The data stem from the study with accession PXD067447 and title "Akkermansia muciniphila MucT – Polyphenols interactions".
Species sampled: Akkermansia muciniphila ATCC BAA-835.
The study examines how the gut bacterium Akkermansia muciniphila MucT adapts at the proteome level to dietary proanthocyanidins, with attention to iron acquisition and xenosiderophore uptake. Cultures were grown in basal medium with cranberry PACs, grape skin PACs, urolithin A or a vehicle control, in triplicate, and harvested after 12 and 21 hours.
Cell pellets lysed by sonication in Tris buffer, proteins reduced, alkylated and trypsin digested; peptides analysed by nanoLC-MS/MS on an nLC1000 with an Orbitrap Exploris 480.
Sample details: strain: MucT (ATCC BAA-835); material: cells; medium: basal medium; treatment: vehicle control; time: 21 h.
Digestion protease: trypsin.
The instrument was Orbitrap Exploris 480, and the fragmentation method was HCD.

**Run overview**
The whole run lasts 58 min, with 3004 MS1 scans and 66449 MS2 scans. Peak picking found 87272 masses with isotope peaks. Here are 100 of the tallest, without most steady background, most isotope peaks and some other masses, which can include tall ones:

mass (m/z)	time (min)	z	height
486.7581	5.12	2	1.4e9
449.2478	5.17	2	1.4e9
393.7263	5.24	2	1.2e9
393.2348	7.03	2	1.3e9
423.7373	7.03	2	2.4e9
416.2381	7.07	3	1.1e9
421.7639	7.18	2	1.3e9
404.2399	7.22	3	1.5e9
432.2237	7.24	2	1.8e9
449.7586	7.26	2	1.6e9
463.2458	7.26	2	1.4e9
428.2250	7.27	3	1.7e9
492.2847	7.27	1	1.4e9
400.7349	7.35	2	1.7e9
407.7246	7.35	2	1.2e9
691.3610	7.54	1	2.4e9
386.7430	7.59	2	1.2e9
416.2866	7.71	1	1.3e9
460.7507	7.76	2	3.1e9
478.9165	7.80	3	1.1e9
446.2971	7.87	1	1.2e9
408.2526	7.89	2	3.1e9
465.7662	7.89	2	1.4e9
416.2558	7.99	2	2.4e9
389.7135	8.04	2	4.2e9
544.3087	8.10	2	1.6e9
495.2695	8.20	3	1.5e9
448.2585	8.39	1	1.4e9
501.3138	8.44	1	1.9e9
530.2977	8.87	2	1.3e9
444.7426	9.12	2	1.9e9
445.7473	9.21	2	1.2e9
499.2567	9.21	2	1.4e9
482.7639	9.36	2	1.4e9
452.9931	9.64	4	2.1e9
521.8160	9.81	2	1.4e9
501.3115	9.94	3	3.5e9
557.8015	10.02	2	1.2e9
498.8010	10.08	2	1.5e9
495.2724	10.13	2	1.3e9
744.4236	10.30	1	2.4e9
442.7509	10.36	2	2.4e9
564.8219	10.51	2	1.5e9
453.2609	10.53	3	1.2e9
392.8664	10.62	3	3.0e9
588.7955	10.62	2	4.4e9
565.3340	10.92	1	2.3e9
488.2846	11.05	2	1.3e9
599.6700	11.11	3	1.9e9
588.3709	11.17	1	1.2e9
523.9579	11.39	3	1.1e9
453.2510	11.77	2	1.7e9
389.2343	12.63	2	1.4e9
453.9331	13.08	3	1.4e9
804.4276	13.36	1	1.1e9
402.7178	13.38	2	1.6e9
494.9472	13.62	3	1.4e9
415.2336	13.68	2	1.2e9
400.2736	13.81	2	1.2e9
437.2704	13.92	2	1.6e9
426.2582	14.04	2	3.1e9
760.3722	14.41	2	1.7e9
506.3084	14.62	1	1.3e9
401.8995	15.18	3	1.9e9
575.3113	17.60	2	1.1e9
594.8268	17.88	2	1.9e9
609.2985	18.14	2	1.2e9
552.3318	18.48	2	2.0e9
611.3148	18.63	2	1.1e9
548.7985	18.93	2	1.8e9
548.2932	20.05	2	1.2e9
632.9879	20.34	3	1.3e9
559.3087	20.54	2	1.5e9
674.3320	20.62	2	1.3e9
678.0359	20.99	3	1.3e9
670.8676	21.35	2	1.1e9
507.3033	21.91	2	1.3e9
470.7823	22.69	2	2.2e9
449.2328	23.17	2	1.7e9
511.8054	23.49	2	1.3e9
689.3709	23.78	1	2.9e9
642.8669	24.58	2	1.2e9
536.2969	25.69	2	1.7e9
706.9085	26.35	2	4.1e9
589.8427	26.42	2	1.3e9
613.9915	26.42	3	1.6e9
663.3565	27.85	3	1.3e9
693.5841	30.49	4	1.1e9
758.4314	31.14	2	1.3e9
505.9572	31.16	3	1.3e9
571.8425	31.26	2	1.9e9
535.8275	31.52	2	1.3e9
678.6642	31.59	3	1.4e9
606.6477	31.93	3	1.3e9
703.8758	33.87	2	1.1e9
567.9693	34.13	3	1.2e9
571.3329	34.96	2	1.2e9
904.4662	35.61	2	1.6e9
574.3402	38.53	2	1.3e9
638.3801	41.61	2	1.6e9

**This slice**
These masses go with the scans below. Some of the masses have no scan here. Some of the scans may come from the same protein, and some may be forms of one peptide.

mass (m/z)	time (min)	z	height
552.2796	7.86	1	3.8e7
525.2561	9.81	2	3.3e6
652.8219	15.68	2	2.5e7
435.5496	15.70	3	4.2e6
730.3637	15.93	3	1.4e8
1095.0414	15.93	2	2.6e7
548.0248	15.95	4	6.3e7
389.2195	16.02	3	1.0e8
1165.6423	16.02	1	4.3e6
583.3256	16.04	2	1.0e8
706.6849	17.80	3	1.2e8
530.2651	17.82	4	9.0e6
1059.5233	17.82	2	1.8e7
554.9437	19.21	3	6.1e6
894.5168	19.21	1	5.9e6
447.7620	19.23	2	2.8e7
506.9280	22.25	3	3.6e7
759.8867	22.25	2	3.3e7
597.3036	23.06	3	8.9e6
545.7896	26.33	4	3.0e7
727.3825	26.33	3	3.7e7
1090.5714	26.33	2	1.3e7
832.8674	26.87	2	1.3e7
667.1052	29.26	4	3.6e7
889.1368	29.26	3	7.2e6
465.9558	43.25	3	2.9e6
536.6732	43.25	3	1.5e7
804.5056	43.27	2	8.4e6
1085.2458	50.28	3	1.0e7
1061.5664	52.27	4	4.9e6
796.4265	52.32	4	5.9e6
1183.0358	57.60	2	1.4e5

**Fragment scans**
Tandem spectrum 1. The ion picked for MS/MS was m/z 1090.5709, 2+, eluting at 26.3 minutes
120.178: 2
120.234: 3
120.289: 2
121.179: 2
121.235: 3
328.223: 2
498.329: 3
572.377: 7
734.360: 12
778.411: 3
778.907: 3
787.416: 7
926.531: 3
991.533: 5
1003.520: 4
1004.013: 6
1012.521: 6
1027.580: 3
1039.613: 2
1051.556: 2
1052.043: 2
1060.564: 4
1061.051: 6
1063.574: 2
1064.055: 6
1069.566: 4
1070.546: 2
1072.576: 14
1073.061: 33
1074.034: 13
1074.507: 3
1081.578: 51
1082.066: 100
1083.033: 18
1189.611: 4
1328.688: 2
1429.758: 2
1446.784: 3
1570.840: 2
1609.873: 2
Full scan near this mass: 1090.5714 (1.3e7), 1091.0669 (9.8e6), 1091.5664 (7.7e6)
Top hit: QHLLDLRDRALDNMSGVAR (weak, 60%); else something else (weak, 40%)
From: Molecular chaperone DnaK (CXT95_01490, A0AAX0WNB7), if the peptide is right
Peaks accounted for: [(734.36, "y7"), (1189.61, "y11"), (787.42, "y14^2"), (991.53, "b8"), (1446.78, "b12"), (1003.52, "b18^2"), (778.41, "y14-H2O^2"), (778.91, "y14-NH3^2"), (1429.76, "b12-NH3"), (1082.07, "parent-NH3^2")]

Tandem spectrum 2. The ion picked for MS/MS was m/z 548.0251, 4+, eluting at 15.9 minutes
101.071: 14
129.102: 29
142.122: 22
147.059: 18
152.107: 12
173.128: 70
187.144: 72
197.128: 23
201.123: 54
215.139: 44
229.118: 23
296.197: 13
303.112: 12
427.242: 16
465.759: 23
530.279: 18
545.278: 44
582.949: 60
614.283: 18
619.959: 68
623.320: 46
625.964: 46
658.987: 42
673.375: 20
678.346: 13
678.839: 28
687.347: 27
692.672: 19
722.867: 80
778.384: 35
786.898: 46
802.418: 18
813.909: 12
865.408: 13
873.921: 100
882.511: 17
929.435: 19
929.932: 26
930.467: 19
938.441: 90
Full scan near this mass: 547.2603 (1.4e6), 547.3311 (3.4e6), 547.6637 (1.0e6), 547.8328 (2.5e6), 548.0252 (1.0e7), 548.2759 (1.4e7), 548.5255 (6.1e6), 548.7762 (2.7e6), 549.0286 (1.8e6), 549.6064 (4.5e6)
Top hit: LTVEC[+71.0371]QAQWEKEKGQNAR (strong, 90%)
From: Molecular chaperone DnaK (CXT95_01490, A0AAX0WNB7)
Peaks accounted for: [(545.28, "y5"), (673.38, "y6"), (802.42, "y7"), (465.76, "y8^2"), (530.28, "y9^2"), (623.32, "y10^2"), (687.35, "y11^2"), (722.87, "y12^2"), (786.90, "y13^2"), (873.92, "y14^2"), (582.95, "y14^3"), (938.44, "y15^2"), (625.96, "y15^3"), (658.99, "y16^3"), (692.67, "y17^3"), (215.14, "b2"), (678.35, "y11-H2O^2"), (678.84, "y11-NH3^2"), (778.38, "y13-NH3^2"), (865.41, "y14-NH3^2"), (929.44, "y15-H2O^2"), (929.93, "y15-NH3^2"), (197.13, "b2-H2O"), (296.20, "b3-H2O"), (187.14, "a2"), (173.13, "int. TV-CO"), (201.12, "int. TV"), (229.12, "int. VE"), (303.11, "int. C[+71.0371]Q"), (101.07, "imm Q")]

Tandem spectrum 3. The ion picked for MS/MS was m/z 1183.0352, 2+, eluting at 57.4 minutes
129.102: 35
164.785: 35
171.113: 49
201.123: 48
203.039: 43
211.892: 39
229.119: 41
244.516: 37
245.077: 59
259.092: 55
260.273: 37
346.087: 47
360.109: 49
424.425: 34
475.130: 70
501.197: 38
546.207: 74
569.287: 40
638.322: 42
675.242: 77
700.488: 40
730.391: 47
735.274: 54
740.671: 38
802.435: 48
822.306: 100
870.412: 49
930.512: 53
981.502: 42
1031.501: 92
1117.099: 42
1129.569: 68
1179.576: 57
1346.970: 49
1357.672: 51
Top hit: VALGFAGGQNDVDLSVSLDDDEE (weak, 60%); else something else (weak, 40%)
From: Molecular chaperone DnaK (CXT95_01490, A0AAX0WNB7), if the peptide is right
Peaks accounted for: [(735.27, "y6"), (822.31, "y7"), (171.11, "b2"), (1129.57, "b12"), (1357.67, "b14"), (259.09, "y2-H2O"), (475.13, "int. DDDE")]

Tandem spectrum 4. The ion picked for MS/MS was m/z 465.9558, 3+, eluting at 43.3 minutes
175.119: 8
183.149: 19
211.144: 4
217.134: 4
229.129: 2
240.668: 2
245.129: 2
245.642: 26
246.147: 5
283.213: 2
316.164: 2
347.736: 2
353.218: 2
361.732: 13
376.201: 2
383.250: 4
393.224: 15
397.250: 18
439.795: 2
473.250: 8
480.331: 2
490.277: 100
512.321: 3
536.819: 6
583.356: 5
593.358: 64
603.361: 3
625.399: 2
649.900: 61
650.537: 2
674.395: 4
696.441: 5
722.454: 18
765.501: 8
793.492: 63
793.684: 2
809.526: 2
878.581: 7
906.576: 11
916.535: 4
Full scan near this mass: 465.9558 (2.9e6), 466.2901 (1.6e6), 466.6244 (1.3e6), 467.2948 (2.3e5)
Top hit: PILRLEAIPFAR (very strong, 99%)
From: Molecular chaperone DnaK (CXT95_01490, A0AAX0WNB7)
Peaks accounted for: [(175.12, "y1"), (393.22, "y3"), (490.28, "y4"), (245.64, "y4^2"), (603.36, "y5"), (674.40, "y6"), (536.82, "y9^2"), (593.36, "y10^2"), (649.90, "y11^2"), (211.14, "b2"), (480.33, "b4"), (240.67, "b4^2"), (722.45, "b6"), (361.73, "b6^2"), (793.49, "b7"), (397.25, "b7^2"), (906.58, "b8"), (229.13, "y2-NH3"), (376.20, "y3-NH3"), (473.25, "y4-NH3"), (353.22, "b6-NH3^2"), (183.15, "a2"), (765.50, "a7"), (878.58, "a8"), (217.13, "int. PF-CO"), (245.13, "int. PF"), (316.16, "int. PFA"), (512.32, "int. LRLE")]

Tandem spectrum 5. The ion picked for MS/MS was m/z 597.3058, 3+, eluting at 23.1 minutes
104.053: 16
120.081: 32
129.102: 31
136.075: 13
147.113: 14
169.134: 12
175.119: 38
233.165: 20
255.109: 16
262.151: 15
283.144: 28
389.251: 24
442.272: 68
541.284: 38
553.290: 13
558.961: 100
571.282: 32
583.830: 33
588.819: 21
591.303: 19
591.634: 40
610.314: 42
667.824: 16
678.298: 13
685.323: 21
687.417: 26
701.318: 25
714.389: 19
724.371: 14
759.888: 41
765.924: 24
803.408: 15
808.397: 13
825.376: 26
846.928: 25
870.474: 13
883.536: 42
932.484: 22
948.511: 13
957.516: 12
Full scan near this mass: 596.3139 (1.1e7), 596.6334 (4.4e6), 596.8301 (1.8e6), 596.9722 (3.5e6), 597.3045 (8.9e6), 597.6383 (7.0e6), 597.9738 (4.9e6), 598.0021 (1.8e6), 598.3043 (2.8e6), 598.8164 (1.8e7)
Top hit: DRALDNMSGVARDTLR (strong, 90%)
From: Molecular chaperone DnaK (CXT95_01490, A0AAX0WNB7)
Peaks accounted for: [(175.12, "y1"), (389.25, "y3"), (553.29, "y10^2"), (610.31, "y11^2"), (667.82, "y12^2"), (724.37, "y13^2"), (759.89, "y14^2"), (558.96, "y15^3"), (571.28, "b5"), (685.32, "b6"), (808.40, "b15^2"), (714.39, "y6-NH3"), (870.47, "y8-NH3"), (957.52, "y9-NH3"), (255.11, "b2-NH3"), (591.30, "parent-H2O^3"), (591.63, "parent-NH3^3"), (104.05, "imm M")]

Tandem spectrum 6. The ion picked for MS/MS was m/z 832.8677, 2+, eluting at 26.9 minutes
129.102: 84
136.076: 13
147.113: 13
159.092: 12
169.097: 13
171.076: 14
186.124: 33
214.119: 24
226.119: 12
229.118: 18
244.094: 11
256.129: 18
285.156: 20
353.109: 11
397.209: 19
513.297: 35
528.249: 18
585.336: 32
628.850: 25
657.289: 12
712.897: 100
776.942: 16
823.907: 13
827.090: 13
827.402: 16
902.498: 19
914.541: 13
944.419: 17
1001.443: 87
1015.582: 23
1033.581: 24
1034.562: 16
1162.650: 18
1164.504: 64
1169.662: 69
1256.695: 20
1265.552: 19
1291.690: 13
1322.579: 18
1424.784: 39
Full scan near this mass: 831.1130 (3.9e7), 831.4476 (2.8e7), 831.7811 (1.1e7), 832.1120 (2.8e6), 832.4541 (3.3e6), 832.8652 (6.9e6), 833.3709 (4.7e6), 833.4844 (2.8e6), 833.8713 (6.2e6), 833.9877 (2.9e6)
Top hit: IDNGTYGIC[+71.0371]EMSYK (moderate, 75%); else something else (very weak, 25%)
From: Molecular chaperone DnaK (CXT95_01490, A0AAX0WNB7), if the peptide is right
Peaks accounted for: [(147.11, "y1"), (397.21, "y3"), (528.25, "y4"), (657.29, "y5"), (944.42, "y7"), (1001.44, "y8"), (1164.50, "y9"), (1265.55, "y10"), (1322.58, "y11"), (229.12, "b2"), (129.10, "y1-H2O"), (136.08, "imm Y")]

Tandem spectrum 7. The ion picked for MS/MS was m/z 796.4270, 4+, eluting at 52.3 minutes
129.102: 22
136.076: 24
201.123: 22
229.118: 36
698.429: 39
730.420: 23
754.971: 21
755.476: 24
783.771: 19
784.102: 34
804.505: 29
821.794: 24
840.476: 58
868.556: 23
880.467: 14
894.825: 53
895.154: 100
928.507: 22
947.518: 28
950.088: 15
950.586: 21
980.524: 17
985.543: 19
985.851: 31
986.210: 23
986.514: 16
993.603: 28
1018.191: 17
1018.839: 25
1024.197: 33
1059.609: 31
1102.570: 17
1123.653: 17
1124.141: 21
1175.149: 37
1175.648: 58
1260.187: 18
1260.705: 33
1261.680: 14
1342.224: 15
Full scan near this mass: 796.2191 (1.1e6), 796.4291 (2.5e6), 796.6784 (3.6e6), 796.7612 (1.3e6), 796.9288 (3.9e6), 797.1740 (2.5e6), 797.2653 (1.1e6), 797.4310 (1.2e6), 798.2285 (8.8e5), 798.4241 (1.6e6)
Top hit: IDNGTYGICEMSYKVIPILRLEAIPFAR (strong, 90%)
From: Molecular chaperone DnaK (CXT95_01490, A0AAX0WNB7)
Peaks accounted for: [(698.43, "y12^2"), (754.97, "y13^2"), (804.51, "y14^2"), (868.56, "y15^2"), (950.09, "y16^2"), (993.60, "y17^2"), (1123.65, "y19^2"), (1175.15, "y20^2"), (783.77, "y20^3"), (1260.19, "y22^2"), (840.48, "y22^3"), (894.83, "y23^3"), (928.51, "y24^3"), (947.52, "y25^3"), (985.54, "y26^3"), (229.12, "b2"), (201.12, "a2"), (136.08, "imm Y"), (755.48, "y13^2+i"), (784.10, "y20^3+i"), (895.15, "y23^3+i"), (950.59, "y16^2+i"), (1175.65, "y20^2+i")]

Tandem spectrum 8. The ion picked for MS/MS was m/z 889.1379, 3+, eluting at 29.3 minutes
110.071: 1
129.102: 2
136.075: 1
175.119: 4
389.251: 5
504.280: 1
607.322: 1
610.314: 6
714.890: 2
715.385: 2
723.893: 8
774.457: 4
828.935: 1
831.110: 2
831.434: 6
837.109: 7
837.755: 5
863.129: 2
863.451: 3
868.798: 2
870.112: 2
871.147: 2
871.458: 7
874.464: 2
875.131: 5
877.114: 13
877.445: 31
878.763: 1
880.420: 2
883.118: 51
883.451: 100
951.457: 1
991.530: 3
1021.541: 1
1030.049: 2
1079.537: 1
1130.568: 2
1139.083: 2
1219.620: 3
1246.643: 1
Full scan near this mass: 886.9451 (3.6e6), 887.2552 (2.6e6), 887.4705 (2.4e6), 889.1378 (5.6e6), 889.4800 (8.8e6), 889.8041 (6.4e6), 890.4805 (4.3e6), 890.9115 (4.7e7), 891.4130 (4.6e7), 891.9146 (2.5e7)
Against scan 5, this peptide measures about 875.50 Da heavier. The peaks in common include that scan's y1, y3 and y11^2.
Top hit: QHLLDLRDRALDNMSGVARDTLR (strong, 90%)
From: Molecular chaperone DnaK (CXT95_01490, A0AAX0WNB7)
Peaks accounted for: [(175.12, "y1"), (389.25, "y3"), (504.28, "y4"), (1219.62, "y11"), (610.31, "y11^2"), (1030.05, "y18^2"), (607.32, "b5"), (991.53, "b8"), (723.89, "b12^2"), (1139.08, "b20^2"), (828.94, "y15-H2O^2"), (714.89, "b12-H2O^2"), (715.39, "b12-NH3^2"), (1130.57, "b20-NH3^2"), (110.07, "imm H")]

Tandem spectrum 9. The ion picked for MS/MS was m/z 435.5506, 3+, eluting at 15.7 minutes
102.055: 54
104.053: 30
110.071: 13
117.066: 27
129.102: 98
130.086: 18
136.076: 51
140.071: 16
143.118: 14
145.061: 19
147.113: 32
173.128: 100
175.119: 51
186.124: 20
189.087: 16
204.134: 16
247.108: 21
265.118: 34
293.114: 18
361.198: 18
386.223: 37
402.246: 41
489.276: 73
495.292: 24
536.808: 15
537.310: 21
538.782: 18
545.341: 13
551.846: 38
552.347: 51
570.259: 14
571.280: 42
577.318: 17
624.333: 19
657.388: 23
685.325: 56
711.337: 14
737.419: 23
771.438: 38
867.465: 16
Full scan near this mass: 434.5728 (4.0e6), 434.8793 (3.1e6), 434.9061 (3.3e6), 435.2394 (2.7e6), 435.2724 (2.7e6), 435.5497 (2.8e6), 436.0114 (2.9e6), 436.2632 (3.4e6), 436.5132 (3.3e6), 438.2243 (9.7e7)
Relative to scan 5, this peptide measures about 485.27 Da lighter. Shared peaks include that scan's b5, b6 and y1.
Top hit: DRALDNMSGVAR (strong, 90%)
From: Molecular chaperone DnaK (CXT95_01490, A0AAX0WNB7)
Peaks accounted for: [(175.12, "y1"), (402.25, "y4"), (489.28, "y5"), (571.28, "b5"), (685.33, "b6"), (104.05, "imm M")]

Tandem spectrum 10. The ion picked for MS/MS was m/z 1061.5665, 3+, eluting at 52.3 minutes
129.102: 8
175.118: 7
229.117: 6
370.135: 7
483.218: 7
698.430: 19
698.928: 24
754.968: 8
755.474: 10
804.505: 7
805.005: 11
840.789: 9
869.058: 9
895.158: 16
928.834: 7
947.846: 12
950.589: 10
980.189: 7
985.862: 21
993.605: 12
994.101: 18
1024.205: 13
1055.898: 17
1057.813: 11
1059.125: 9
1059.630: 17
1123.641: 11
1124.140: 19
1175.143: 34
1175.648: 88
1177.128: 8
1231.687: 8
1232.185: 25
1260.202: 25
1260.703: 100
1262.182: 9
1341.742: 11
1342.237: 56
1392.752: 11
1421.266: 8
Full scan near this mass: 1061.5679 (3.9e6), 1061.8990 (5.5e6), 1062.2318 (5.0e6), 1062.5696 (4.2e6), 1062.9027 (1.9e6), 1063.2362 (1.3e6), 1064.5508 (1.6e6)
Same neutral mass as scan 7, in a different charge state and at about the same time. Shared peaks include that scan's b2, y12^2, y13^2, y14^2, y17^2, y19^2, y20^2 and y22^2.
Top hit: IDNGTYGICEMSYKVIPILRLEAIPFAR (strong, 90%)
From: Molecular chaperone DnaK (CXT95_01490, A0AAX0WNB7)
Peaks accounted for: [(175.12, "y1"), (698.43, "y12^2"), (754.97, "y13^2"), (804.51, "y14^2"), (993.61, "y17^2"), (1059.13, "y18^2"), (1123.64, "y19^2"), (1175.14, "y20^2"), (1231.69, "y21^2"), (1260.20, "y22^2"), (1341.74, "y23^2"), (229.12, "b2"), (483.22, "b5-H2O"), (1055.90, "parent-NH3^3"), (698.93, "y12^2+i"), (755.47, "y13^2+i"), (805.01, "y14^2+i"), (994.10, "y17^2+i"), (1059.63, "y18^2+i"), (1124.14, "y19^2+i"), (1175.65, "y20^2+i")]

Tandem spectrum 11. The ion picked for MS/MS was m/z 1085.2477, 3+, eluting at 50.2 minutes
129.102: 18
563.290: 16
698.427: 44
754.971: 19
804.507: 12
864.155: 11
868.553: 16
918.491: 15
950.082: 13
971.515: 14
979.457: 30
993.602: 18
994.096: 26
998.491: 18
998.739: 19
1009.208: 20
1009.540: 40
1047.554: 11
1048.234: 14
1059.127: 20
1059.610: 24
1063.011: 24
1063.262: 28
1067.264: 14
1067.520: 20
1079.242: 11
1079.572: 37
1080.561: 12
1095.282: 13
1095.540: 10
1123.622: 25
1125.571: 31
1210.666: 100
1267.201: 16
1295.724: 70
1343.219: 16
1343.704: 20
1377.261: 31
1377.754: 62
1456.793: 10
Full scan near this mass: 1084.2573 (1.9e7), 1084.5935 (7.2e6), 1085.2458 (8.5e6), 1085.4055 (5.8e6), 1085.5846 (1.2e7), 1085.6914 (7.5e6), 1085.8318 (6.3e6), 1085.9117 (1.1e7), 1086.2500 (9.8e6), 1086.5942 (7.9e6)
Top hit: IDNGTYGIC[+71.0371]EMSYKVIPILRLEAIPFAR (weak, 40%); else something else (weak, 60%)
From: Molecular chaperone DnaK (CXT95_01490, A0AAX0WNB7), if the peptide is right
Peaks accounted for: [(698.43, "y12^2"), (754.97, "y13^2"), (804.51, "y14^2"), (868.55, "y15^2"), (950.08, "y16^2"), (993.60, "y17^2"), (1059.13, "y18^2"), (1123.62, "y19^2"), (1210.67, "y20^2"), (1267.20, "y21^2"), (1295.72, "y22^2"), (1377.26, "y23^2"), (1009.21, "y26^3"), (1047.55, "y27^3"), (1079.24, "parent-H2O^3"), (1079.57, "parent-NH3^3"), (994.10, "y17^2+i"), (1009.54, "y26^3+i"), (1377.75, "y23^2+i")]

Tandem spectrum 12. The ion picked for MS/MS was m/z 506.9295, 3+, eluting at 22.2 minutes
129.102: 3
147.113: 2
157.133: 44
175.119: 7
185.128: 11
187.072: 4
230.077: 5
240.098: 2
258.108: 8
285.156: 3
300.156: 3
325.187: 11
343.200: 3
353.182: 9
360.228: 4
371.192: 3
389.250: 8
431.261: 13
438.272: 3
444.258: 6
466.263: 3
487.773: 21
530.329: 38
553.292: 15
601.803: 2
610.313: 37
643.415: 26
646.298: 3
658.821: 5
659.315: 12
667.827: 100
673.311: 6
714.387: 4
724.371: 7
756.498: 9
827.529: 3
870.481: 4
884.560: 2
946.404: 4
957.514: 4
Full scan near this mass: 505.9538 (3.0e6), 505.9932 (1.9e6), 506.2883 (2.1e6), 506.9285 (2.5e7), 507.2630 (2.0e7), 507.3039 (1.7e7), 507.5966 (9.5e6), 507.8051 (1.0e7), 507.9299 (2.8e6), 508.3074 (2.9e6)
Against scan 5, this peptide measures about 271.13 Da lighter. The peaks in common include scan 5's y1, y3, y10^2, y11^2, y12^2 and y13^2. Shifted by that mass: that scan's b5 to 300.16 (b3 here).
Top hit: ALDNMSGVARDTLR (very strong, 99%)
From: Molecular chaperone DnaK (CXT95_01490, A0AAX0WNB7)
Peaks accounted for: [(175.12, "y1"), (389.25, "y3"), (444.26, "y8^2"), (487.77, "y9^2"), (553.29, "y10^2"), (610.31, "y11^2"), (667.83, "y12^2"), (724.37, "y13^2"), (185.13, "b2"), (300.16, "b3"), (714.39, "y6-NH3"), (870.48, "y8-NH3"), (957.51, "y9-NH3"), (601.80, "y11-NH3^2"), (658.82, "y12-H2O^2"), (659.32, "y12-NH3^2"), (157.13, "a2"), (230.08, "int. DN")]
Probably co-isolated: EGALIVANVK [z=2] - y1 147.11, b2 187.07, b3 258.11, b4 371.19, y4 431.26, y5 530.33, y6 643.42, y7 756.50, y8 827.53, y9 884.56

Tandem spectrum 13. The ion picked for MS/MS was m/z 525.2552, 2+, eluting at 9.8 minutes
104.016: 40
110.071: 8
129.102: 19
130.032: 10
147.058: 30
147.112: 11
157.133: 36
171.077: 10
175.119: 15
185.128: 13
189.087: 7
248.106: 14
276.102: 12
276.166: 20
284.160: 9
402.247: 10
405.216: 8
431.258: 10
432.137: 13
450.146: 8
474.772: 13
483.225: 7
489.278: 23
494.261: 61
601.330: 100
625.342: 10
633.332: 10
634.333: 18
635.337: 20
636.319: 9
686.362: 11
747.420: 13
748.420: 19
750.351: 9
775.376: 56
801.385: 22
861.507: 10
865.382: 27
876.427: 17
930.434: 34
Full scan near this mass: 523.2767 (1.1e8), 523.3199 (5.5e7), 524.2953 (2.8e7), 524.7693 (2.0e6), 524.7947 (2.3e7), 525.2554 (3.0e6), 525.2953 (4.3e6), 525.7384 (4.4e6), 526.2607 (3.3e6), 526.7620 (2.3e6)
Compared with scan 9, this peptide measures about 255.13 Da lighter. Shared peaks include scan 9's y1, y4 and y5.
Top hit: ALDNM[+15.9949]SGVAR (very strong, 99%)
From: Molecular chaperone DnaK (CXT95_01490, A0AAX0WNB7)
Peaks accounted for: [(175.12, "y1"), (402.25, "y4"), (489.28, "y5"), (636.32, "y6"), (750.35, "y7"), (865.38, "y8"), (185.13, "b2"), (686.36, "y7-CH4SO"), (801.39, "y8-CH4SO"), (157.13, "a2")]

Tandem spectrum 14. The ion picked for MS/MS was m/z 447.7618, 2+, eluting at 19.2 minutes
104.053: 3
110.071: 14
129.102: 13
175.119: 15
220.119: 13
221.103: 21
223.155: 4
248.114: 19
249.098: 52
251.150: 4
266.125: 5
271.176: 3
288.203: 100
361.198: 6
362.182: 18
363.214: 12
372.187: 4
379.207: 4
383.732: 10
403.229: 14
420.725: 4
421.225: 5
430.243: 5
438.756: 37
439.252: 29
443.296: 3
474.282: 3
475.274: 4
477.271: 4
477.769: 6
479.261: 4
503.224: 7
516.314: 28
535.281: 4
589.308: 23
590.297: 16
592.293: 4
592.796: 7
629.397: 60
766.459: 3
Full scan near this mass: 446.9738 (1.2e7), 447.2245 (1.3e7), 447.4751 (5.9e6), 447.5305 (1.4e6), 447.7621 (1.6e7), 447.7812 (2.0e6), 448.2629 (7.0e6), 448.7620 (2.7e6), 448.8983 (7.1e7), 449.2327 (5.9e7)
Top hit: QHLLDLR (very strong, 99%)
From: Molecular chaperone DnaK (CXT95_01490, A0AAX0WNB7)
Peaks accounted for: [(175.12, "y1"), (288.20, "y2"), (403.23, "y3"), (516.31, "y4"), (629.40, "y5"), (766.46, "y6"), (383.73, "y6^2"), (266.13, "b2"), (379.21, "b3"), (271.18, "y2-NH3"), (248.11, "b2-H2O"), (249.10, "b2-NH3"), (361.20, "b3-H2O"), (362.18, "b3-NH3"), (474.28, "b4-H2O"), (589.31, "b5-H2O"), (590.30, "b5-NH3"), (438.76, "parent-H2O^2"), (439.25, "parent-NH3^2"), (223.16, "int. HL-CO"), (251.15, "int. HL"), (479.26, "int. HLLD"), (110.07, "imm H")]

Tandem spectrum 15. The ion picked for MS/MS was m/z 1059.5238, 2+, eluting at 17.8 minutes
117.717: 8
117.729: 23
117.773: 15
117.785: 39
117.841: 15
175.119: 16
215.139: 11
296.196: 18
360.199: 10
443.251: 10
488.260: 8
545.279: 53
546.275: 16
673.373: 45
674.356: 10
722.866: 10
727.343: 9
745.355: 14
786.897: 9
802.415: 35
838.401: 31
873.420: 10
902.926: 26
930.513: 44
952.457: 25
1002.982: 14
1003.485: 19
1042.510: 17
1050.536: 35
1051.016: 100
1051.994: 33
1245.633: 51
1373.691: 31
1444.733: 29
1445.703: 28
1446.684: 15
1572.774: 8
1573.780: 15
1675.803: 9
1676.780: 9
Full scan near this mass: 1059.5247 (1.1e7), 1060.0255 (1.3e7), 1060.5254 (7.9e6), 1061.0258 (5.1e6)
Against scan 2, the neutral mass is about 71.04 Da lighter. Recurring here: that scan's b2, y5, y6, y7, y12^2 and y13^2. Shifted by that mass, divided by the ion's charge: scan 2's y14^2 to 838.40, y15^2 to 902.93.
Top hit: LTVECQAQWEKEKGQNAR (very strong, 99%)
From: Molecular chaperone DnaK (CXT95_01490, A0AAX0WNB7)
Peaks accounted for: [(175.12, "y1"), (360.20, "y3"), (488.26, "y4"), (545.28, "y5"), (673.37, "y6"), (802.42, "y7"), (930.51, "y8"), (1245.63, "y10"), (1373.69, "y11"), (1444.73, "y12"), (722.87, "y12^2"), (1572.77, "y13"), (786.90, "y13^2"), (1675.80, "y14"), (838.40, "y14^2"), (902.93, "y15^2"), (952.46, "y16^2"), (1002.98, "y17^2"), (215.14, "b2"), (443.25, "b4"), (745.36, "b7"), (873.42, "b8"), (1573.78, "b13"), (296.20, "b3-H2O"), (727.34, "b7-H2O"), (1051.02, "parent-NH3^2"), (1003.49, "y17^2+i")]

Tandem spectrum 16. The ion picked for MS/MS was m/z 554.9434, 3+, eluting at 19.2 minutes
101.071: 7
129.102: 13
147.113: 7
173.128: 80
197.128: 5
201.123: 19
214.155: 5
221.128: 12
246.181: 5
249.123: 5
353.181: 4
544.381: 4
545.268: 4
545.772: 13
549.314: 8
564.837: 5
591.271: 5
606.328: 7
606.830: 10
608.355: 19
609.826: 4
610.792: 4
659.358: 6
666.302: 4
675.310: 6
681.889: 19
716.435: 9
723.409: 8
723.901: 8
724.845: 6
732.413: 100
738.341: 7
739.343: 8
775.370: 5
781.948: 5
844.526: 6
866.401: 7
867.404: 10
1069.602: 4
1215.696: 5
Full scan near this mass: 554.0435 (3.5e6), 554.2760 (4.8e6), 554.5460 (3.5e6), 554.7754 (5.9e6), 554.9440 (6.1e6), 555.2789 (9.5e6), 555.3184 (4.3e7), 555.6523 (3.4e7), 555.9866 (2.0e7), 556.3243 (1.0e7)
Top hit: LTVEC[+71.0371]QAQWEKEK (very weak, 35%); else something else (moderate, 65%)
From: Molecular chaperone DnaK (CXT95_01490, A0AAX0WNB7), if the peptide is right
Peaks accounted for: [(147.11, "y1"), (610.79, "y9^2"), (675.31, "y10^2"), (724.85, "y11^2"), (775.37, "y12^2"), (129.10, "y1-H2O"), (666.30, "y10-H2O^2"), (197.13, "b2-H2O"), (101.07, "imm Q")]

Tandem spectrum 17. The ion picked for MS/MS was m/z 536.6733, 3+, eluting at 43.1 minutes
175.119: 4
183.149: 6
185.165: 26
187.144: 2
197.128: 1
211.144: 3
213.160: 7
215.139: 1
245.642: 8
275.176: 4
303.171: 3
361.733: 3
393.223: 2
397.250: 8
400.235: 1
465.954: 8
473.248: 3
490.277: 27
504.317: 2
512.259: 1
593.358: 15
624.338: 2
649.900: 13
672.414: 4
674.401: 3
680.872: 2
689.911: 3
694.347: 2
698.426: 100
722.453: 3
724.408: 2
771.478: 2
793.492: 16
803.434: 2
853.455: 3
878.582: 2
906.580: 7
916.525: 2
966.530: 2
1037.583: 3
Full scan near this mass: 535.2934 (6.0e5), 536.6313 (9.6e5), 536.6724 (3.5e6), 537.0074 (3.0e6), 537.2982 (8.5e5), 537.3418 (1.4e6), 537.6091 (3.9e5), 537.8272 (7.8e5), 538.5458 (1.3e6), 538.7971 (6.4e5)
Compared with scan 4, this peptide measures about 212.15 Da heavier. The two peak together, so the shorter may have broken off the longer in the ion source. Recurring here: scan 4's y1, y3, y4, y4^2, y6, y10^2 and y11^2.
Top hit: VIPILRLEAIPFAR (very strong, 99%)
From: Molecular chaperone DnaK (CXT95_01490, A0AAX0WNB7)
Peaks accounted for: [(175.12, "y1"), (393.22, "y3"), (490.28, "y4"), (245.64, "y4^2"), (674.40, "y6"), (803.43, "y7"), (916.53, "y8"), (593.36, "y10^2"), (649.90, "y11^2"), (698.43, "y12^2"), (465.95, "y12^3"), (213.16, "b2"), (473.25, "y4-NH3"), (689.91, "y12-NH3^2"), (185.17, "a2"), (183.15, "int. IP-CO"), (211.14, "int. IP"), (722.45, "int. PILRLE")]
Probably co-isolated: LTAGEVALELVEHAR [z=3] - b2 215.14, y4 512.26, y6 724.41, y7 853.46, y8 966.53

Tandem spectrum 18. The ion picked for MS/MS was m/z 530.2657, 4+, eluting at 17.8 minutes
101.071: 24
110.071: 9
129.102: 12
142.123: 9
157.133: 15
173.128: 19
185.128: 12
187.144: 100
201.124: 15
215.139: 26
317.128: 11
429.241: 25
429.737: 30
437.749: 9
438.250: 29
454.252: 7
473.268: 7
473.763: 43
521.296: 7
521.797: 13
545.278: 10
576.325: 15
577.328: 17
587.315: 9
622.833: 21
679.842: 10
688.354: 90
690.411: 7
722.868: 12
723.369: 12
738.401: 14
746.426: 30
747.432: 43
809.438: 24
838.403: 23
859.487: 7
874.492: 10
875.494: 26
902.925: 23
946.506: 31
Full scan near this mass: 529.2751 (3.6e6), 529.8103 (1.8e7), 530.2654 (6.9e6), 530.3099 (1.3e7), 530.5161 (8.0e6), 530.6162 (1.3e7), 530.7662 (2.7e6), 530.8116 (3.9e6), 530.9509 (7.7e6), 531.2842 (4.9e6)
Same neutral mass as scan 15, in a different charge state and at about the same time. Recurring here: scan 15's b2, y5, y12^2, y14^2 and y15^2.
Top hit: LTVECQAQWEKEKGQNAR (strong, 90%)
From: Molecular chaperone DnaK (CXT95_01490, A0AAX0WNB7)
Peaks accounted for: [(545.28, "y5"), (722.87, "y12^2"), (838.40, "y14^2"), (902.93, "y15^2"), (215.14, "b2"), (187.14, "a2"), (101.07, "imm Q"), (723.37, "y12^2+i")]

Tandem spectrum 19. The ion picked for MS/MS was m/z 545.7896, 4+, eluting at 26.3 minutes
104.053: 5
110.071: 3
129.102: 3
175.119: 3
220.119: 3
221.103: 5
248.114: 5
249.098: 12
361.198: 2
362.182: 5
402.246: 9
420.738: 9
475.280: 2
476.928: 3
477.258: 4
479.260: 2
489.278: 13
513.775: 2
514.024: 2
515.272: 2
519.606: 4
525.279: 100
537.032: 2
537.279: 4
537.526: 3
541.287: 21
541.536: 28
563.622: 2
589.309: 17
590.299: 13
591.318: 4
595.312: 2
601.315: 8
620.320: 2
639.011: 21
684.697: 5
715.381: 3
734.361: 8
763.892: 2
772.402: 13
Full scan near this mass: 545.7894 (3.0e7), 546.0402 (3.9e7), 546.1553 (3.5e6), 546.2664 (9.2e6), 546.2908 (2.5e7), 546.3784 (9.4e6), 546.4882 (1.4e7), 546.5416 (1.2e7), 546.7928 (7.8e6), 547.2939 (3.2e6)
Compared with scan 9, this peptide measures about 875.50 Da heavier. The peaks in common include that scan's y1, y4 and y5.
Top hit: QHLLDLRDRALDNMSGVAR (very strong, 99%)
From: Molecular chaperone DnaK (CXT95_01490, A0AAX0WNB7)
Peaks accounted for: [(175.12, "y1"), (402.25, "y4"), (489.28, "y5"), (620.32, "y6"), (734.36, "y7"), (595.31, "y11^2"), (525.28, "y14^3"), (563.62, "y15^3"), (601.32, "y16^3"), (639.01, "y17^3"), (684.70, "y18^3"), (513.78, "y18^4"), (248.11, "b2-H2O"), (249.10, "b2-NH3"), (361.20, "b3-H2O"), (362.18, "b3-NH3"), (589.31, "b5-H2O"), (590.30, "b5-NH3"), (715.38, "b12-NH3^2"), (772.40, "b13-NH3^2"), (541.29, "parent-H2O^4"), (541.54, "parent-NH3^4"), (479.26, "int. HLLD"), (104.05, "imm M"), (110.07, "imm H"), (514.02, "y18^4+i")]

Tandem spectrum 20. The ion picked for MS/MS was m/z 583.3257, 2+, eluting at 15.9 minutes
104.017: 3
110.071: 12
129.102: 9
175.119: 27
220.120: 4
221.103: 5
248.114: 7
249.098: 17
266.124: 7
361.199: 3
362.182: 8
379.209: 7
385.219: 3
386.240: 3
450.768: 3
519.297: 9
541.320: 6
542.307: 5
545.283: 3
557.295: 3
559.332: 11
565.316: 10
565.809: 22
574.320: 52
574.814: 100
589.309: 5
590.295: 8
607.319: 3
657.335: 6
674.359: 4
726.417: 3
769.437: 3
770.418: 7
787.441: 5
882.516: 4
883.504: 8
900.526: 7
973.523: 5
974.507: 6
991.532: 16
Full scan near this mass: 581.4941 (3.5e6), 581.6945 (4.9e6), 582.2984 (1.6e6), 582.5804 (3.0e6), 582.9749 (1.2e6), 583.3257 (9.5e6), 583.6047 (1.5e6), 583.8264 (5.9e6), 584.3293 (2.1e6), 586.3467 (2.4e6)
Compared with scan 14, this peptide measures about 271.13 Da heavier. Shared peaks include that scan's b2, b3 and y1. Moved by the same mass, divided by the ion's charge: that scan's y2 to 559.33 (y4 here), y3 to 674.36 (y5 here), y4 to 787.44 (y6 here), y5 to 900.53 (y7 here), y6^2 to 519.30 (y8^2 here).
Top hit: QHLLDLRDR (very strong, 99%)
From: Molecular chaperone DnaK (CXT95_01490, A0AAX0WNB7)
Peaks accounted for: [(175.12, "y1"), (559.33, "y4"), (674.36, "y5"), (787.44, "y6"), (900.53, "y7"), (450.77, "y7^2"), (519.30, "y8^2"), (266.12, "b2"), (379.21, "b3"), (607.32, "b5"), (991.53, "b8"), (541.32, "y4-H2O"), (542.31, "y4-NH3"), (657.34, "y5-NH3"), (769.44, "y6-H2O"), (770.42, "y6-NH3"), (385.22, "y6-H2O^2"), (882.52, "y7-H2O"), (883.50, "y7-NH3"), (248.11, "b2-H2O"), (249.10, "b2-NH3"), (361.20, "b3-H2O"), (362.18, "b3-NH3"), (589.31, "b5-H2O"), (590.30, "b5-NH3"), (973.52, "b8-H2O"), (974.51, "b8-NH3"), (574.32, "parent-H2O^2"), (574.81, "parent-NH3^2"), (110.07, "imm H")]

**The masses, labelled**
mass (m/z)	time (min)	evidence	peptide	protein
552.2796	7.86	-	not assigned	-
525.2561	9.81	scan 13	ALDNM[+15.9949]SGVAR	Molecular chaperone DnaK (A0AAX0WNB7)
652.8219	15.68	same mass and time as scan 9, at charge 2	DRALDNMSGVAR	Molecular chaperone DnaK (A0AAX0WNB7)
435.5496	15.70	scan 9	DRALDNMSGVAR	Molecular chaperone DnaK (A0AAX0WNB7)
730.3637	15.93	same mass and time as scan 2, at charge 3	LTVEC[+71.0371]QAQWEKEKGQNAR	Molecular chaperone DnaK (A0AAX0WNB7)
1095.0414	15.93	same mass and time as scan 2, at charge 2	LTVEC[+71.0371]QAQWEKEKGQNAR	Molecular chaperone DnaK (A0AAX0WNB7)
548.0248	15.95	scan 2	LTVEC[+71.0371]QAQWEKEKGQNAR	Molecular chaperone DnaK (A0AAX0WNB7)
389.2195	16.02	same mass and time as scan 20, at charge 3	QHLLDLRDR	Molecular chaperone DnaK (A0AAX0WNB7)
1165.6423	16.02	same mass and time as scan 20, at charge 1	QHLLDLRDR	Molecular chaperone DnaK (A0AAX0WNB7)
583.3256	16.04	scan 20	QHLLDLRDR	Molecular chaperone DnaK (A0AAX0WNB7)
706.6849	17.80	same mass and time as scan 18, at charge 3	LTVECQAQWEKEKGQNAR	Molecular chaperone DnaK (A0AAX0WNB7)
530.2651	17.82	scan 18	LTVECQAQWEKEKGQNAR	Molecular chaperone DnaK (A0AAX0WNB7)
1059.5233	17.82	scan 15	LTVECQAQWEKEKGQNAR	Molecular chaperone DnaK (A0AAX0WNB7)
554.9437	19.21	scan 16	LTVEC[+71.0371]QAQWEKEK (only a guess)	Molecular chaperone DnaK (A0AAX0WNB7), if the peptide is right
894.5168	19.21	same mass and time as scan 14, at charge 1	QHLLDLR	Molecular chaperone DnaK (A0AAX0WNB7)
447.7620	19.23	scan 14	QHLLDLR	Molecular chaperone DnaK (A0AAX0WNB7)
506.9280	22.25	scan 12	ALDNMSGVARDTLR	Molecular chaperone DnaK (A0AAX0WNB7)
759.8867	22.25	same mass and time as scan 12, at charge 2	ALDNMSGVARDTLR	Molecular chaperone DnaK (A0AAX0WNB7)
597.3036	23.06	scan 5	DRALDNMSGVARDTLR	Molecular chaperone DnaK (A0AAX0WNB7)
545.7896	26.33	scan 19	QHLLDLRDRALDNMSGVAR	Molecular chaperone DnaK (A0AAX0WNB7)
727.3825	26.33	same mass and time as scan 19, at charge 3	QHLLDLRDRALDNMSGVAR	Molecular chaperone DnaK (A0AAX0WNB7)
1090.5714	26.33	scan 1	QHLLDLRDRALDNMSGVAR (uncertain)	Molecular chaperone DnaK (A0AAX0WNB7), if the peptide is right
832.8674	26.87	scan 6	IDNGTYGIC[+71.0371]EMSYK (uncertain)	Molecular chaperone DnaK (A0AAX0WNB7), if the peptide is right
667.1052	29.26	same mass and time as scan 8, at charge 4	QHLLDLRDRALDNMSGVARDTLR	Molecular chaperone DnaK (A0AAX0WNB7)
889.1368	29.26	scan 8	QHLLDLRDRALDNMSGVARDTLR	Molecular chaperone DnaK (A0AAX0WNB7)
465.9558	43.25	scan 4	PILRLEAIPFAR	Molecular chaperone DnaK (A0AAX0WNB7)
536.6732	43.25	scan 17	VIPILRLEAIPFAR	Molecular chaperone DnaK (A0AAX0WNB7)
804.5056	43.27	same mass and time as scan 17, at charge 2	VIPILRLEAIPFAR	Molecular chaperone DnaK (A0AAX0WNB7)
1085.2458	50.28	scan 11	IDNGTYGIC[+71.0371]EMSYKVIPILRLEAIPFAR (only a guess)	Molecular chaperone DnaK (A0AAX0WNB7), if the peptide is right
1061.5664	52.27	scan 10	IDNGTYGICEMSYKVIPILRLEAIPFAR	Molecular chaperone DnaK (A0AAX0WNB7)
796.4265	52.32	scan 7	IDNGTYGICEMSYKVIPILRLEAIPFAR	Molecular chaperone DnaK (A0AAX0WNB7)
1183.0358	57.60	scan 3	VALGFAGGQNDVDLSVSLDDDEE (uncertain)	Molecular chaperone DnaK (A0AAX0WNB7), if the peptide is right

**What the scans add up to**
- Scans 2, 4, 5, 7, 8, 9, 10, 12, 13, 14, 15, 17, 18, 19 and 20: 12 peptides of Molecular chaperone DnaK (CXT95_01490, A0AAX0WNB7). These scans cover residues 131-153 and 202-247 of its 274 residues. Scans 1, 3, 6, 11 and 16 may belong here too.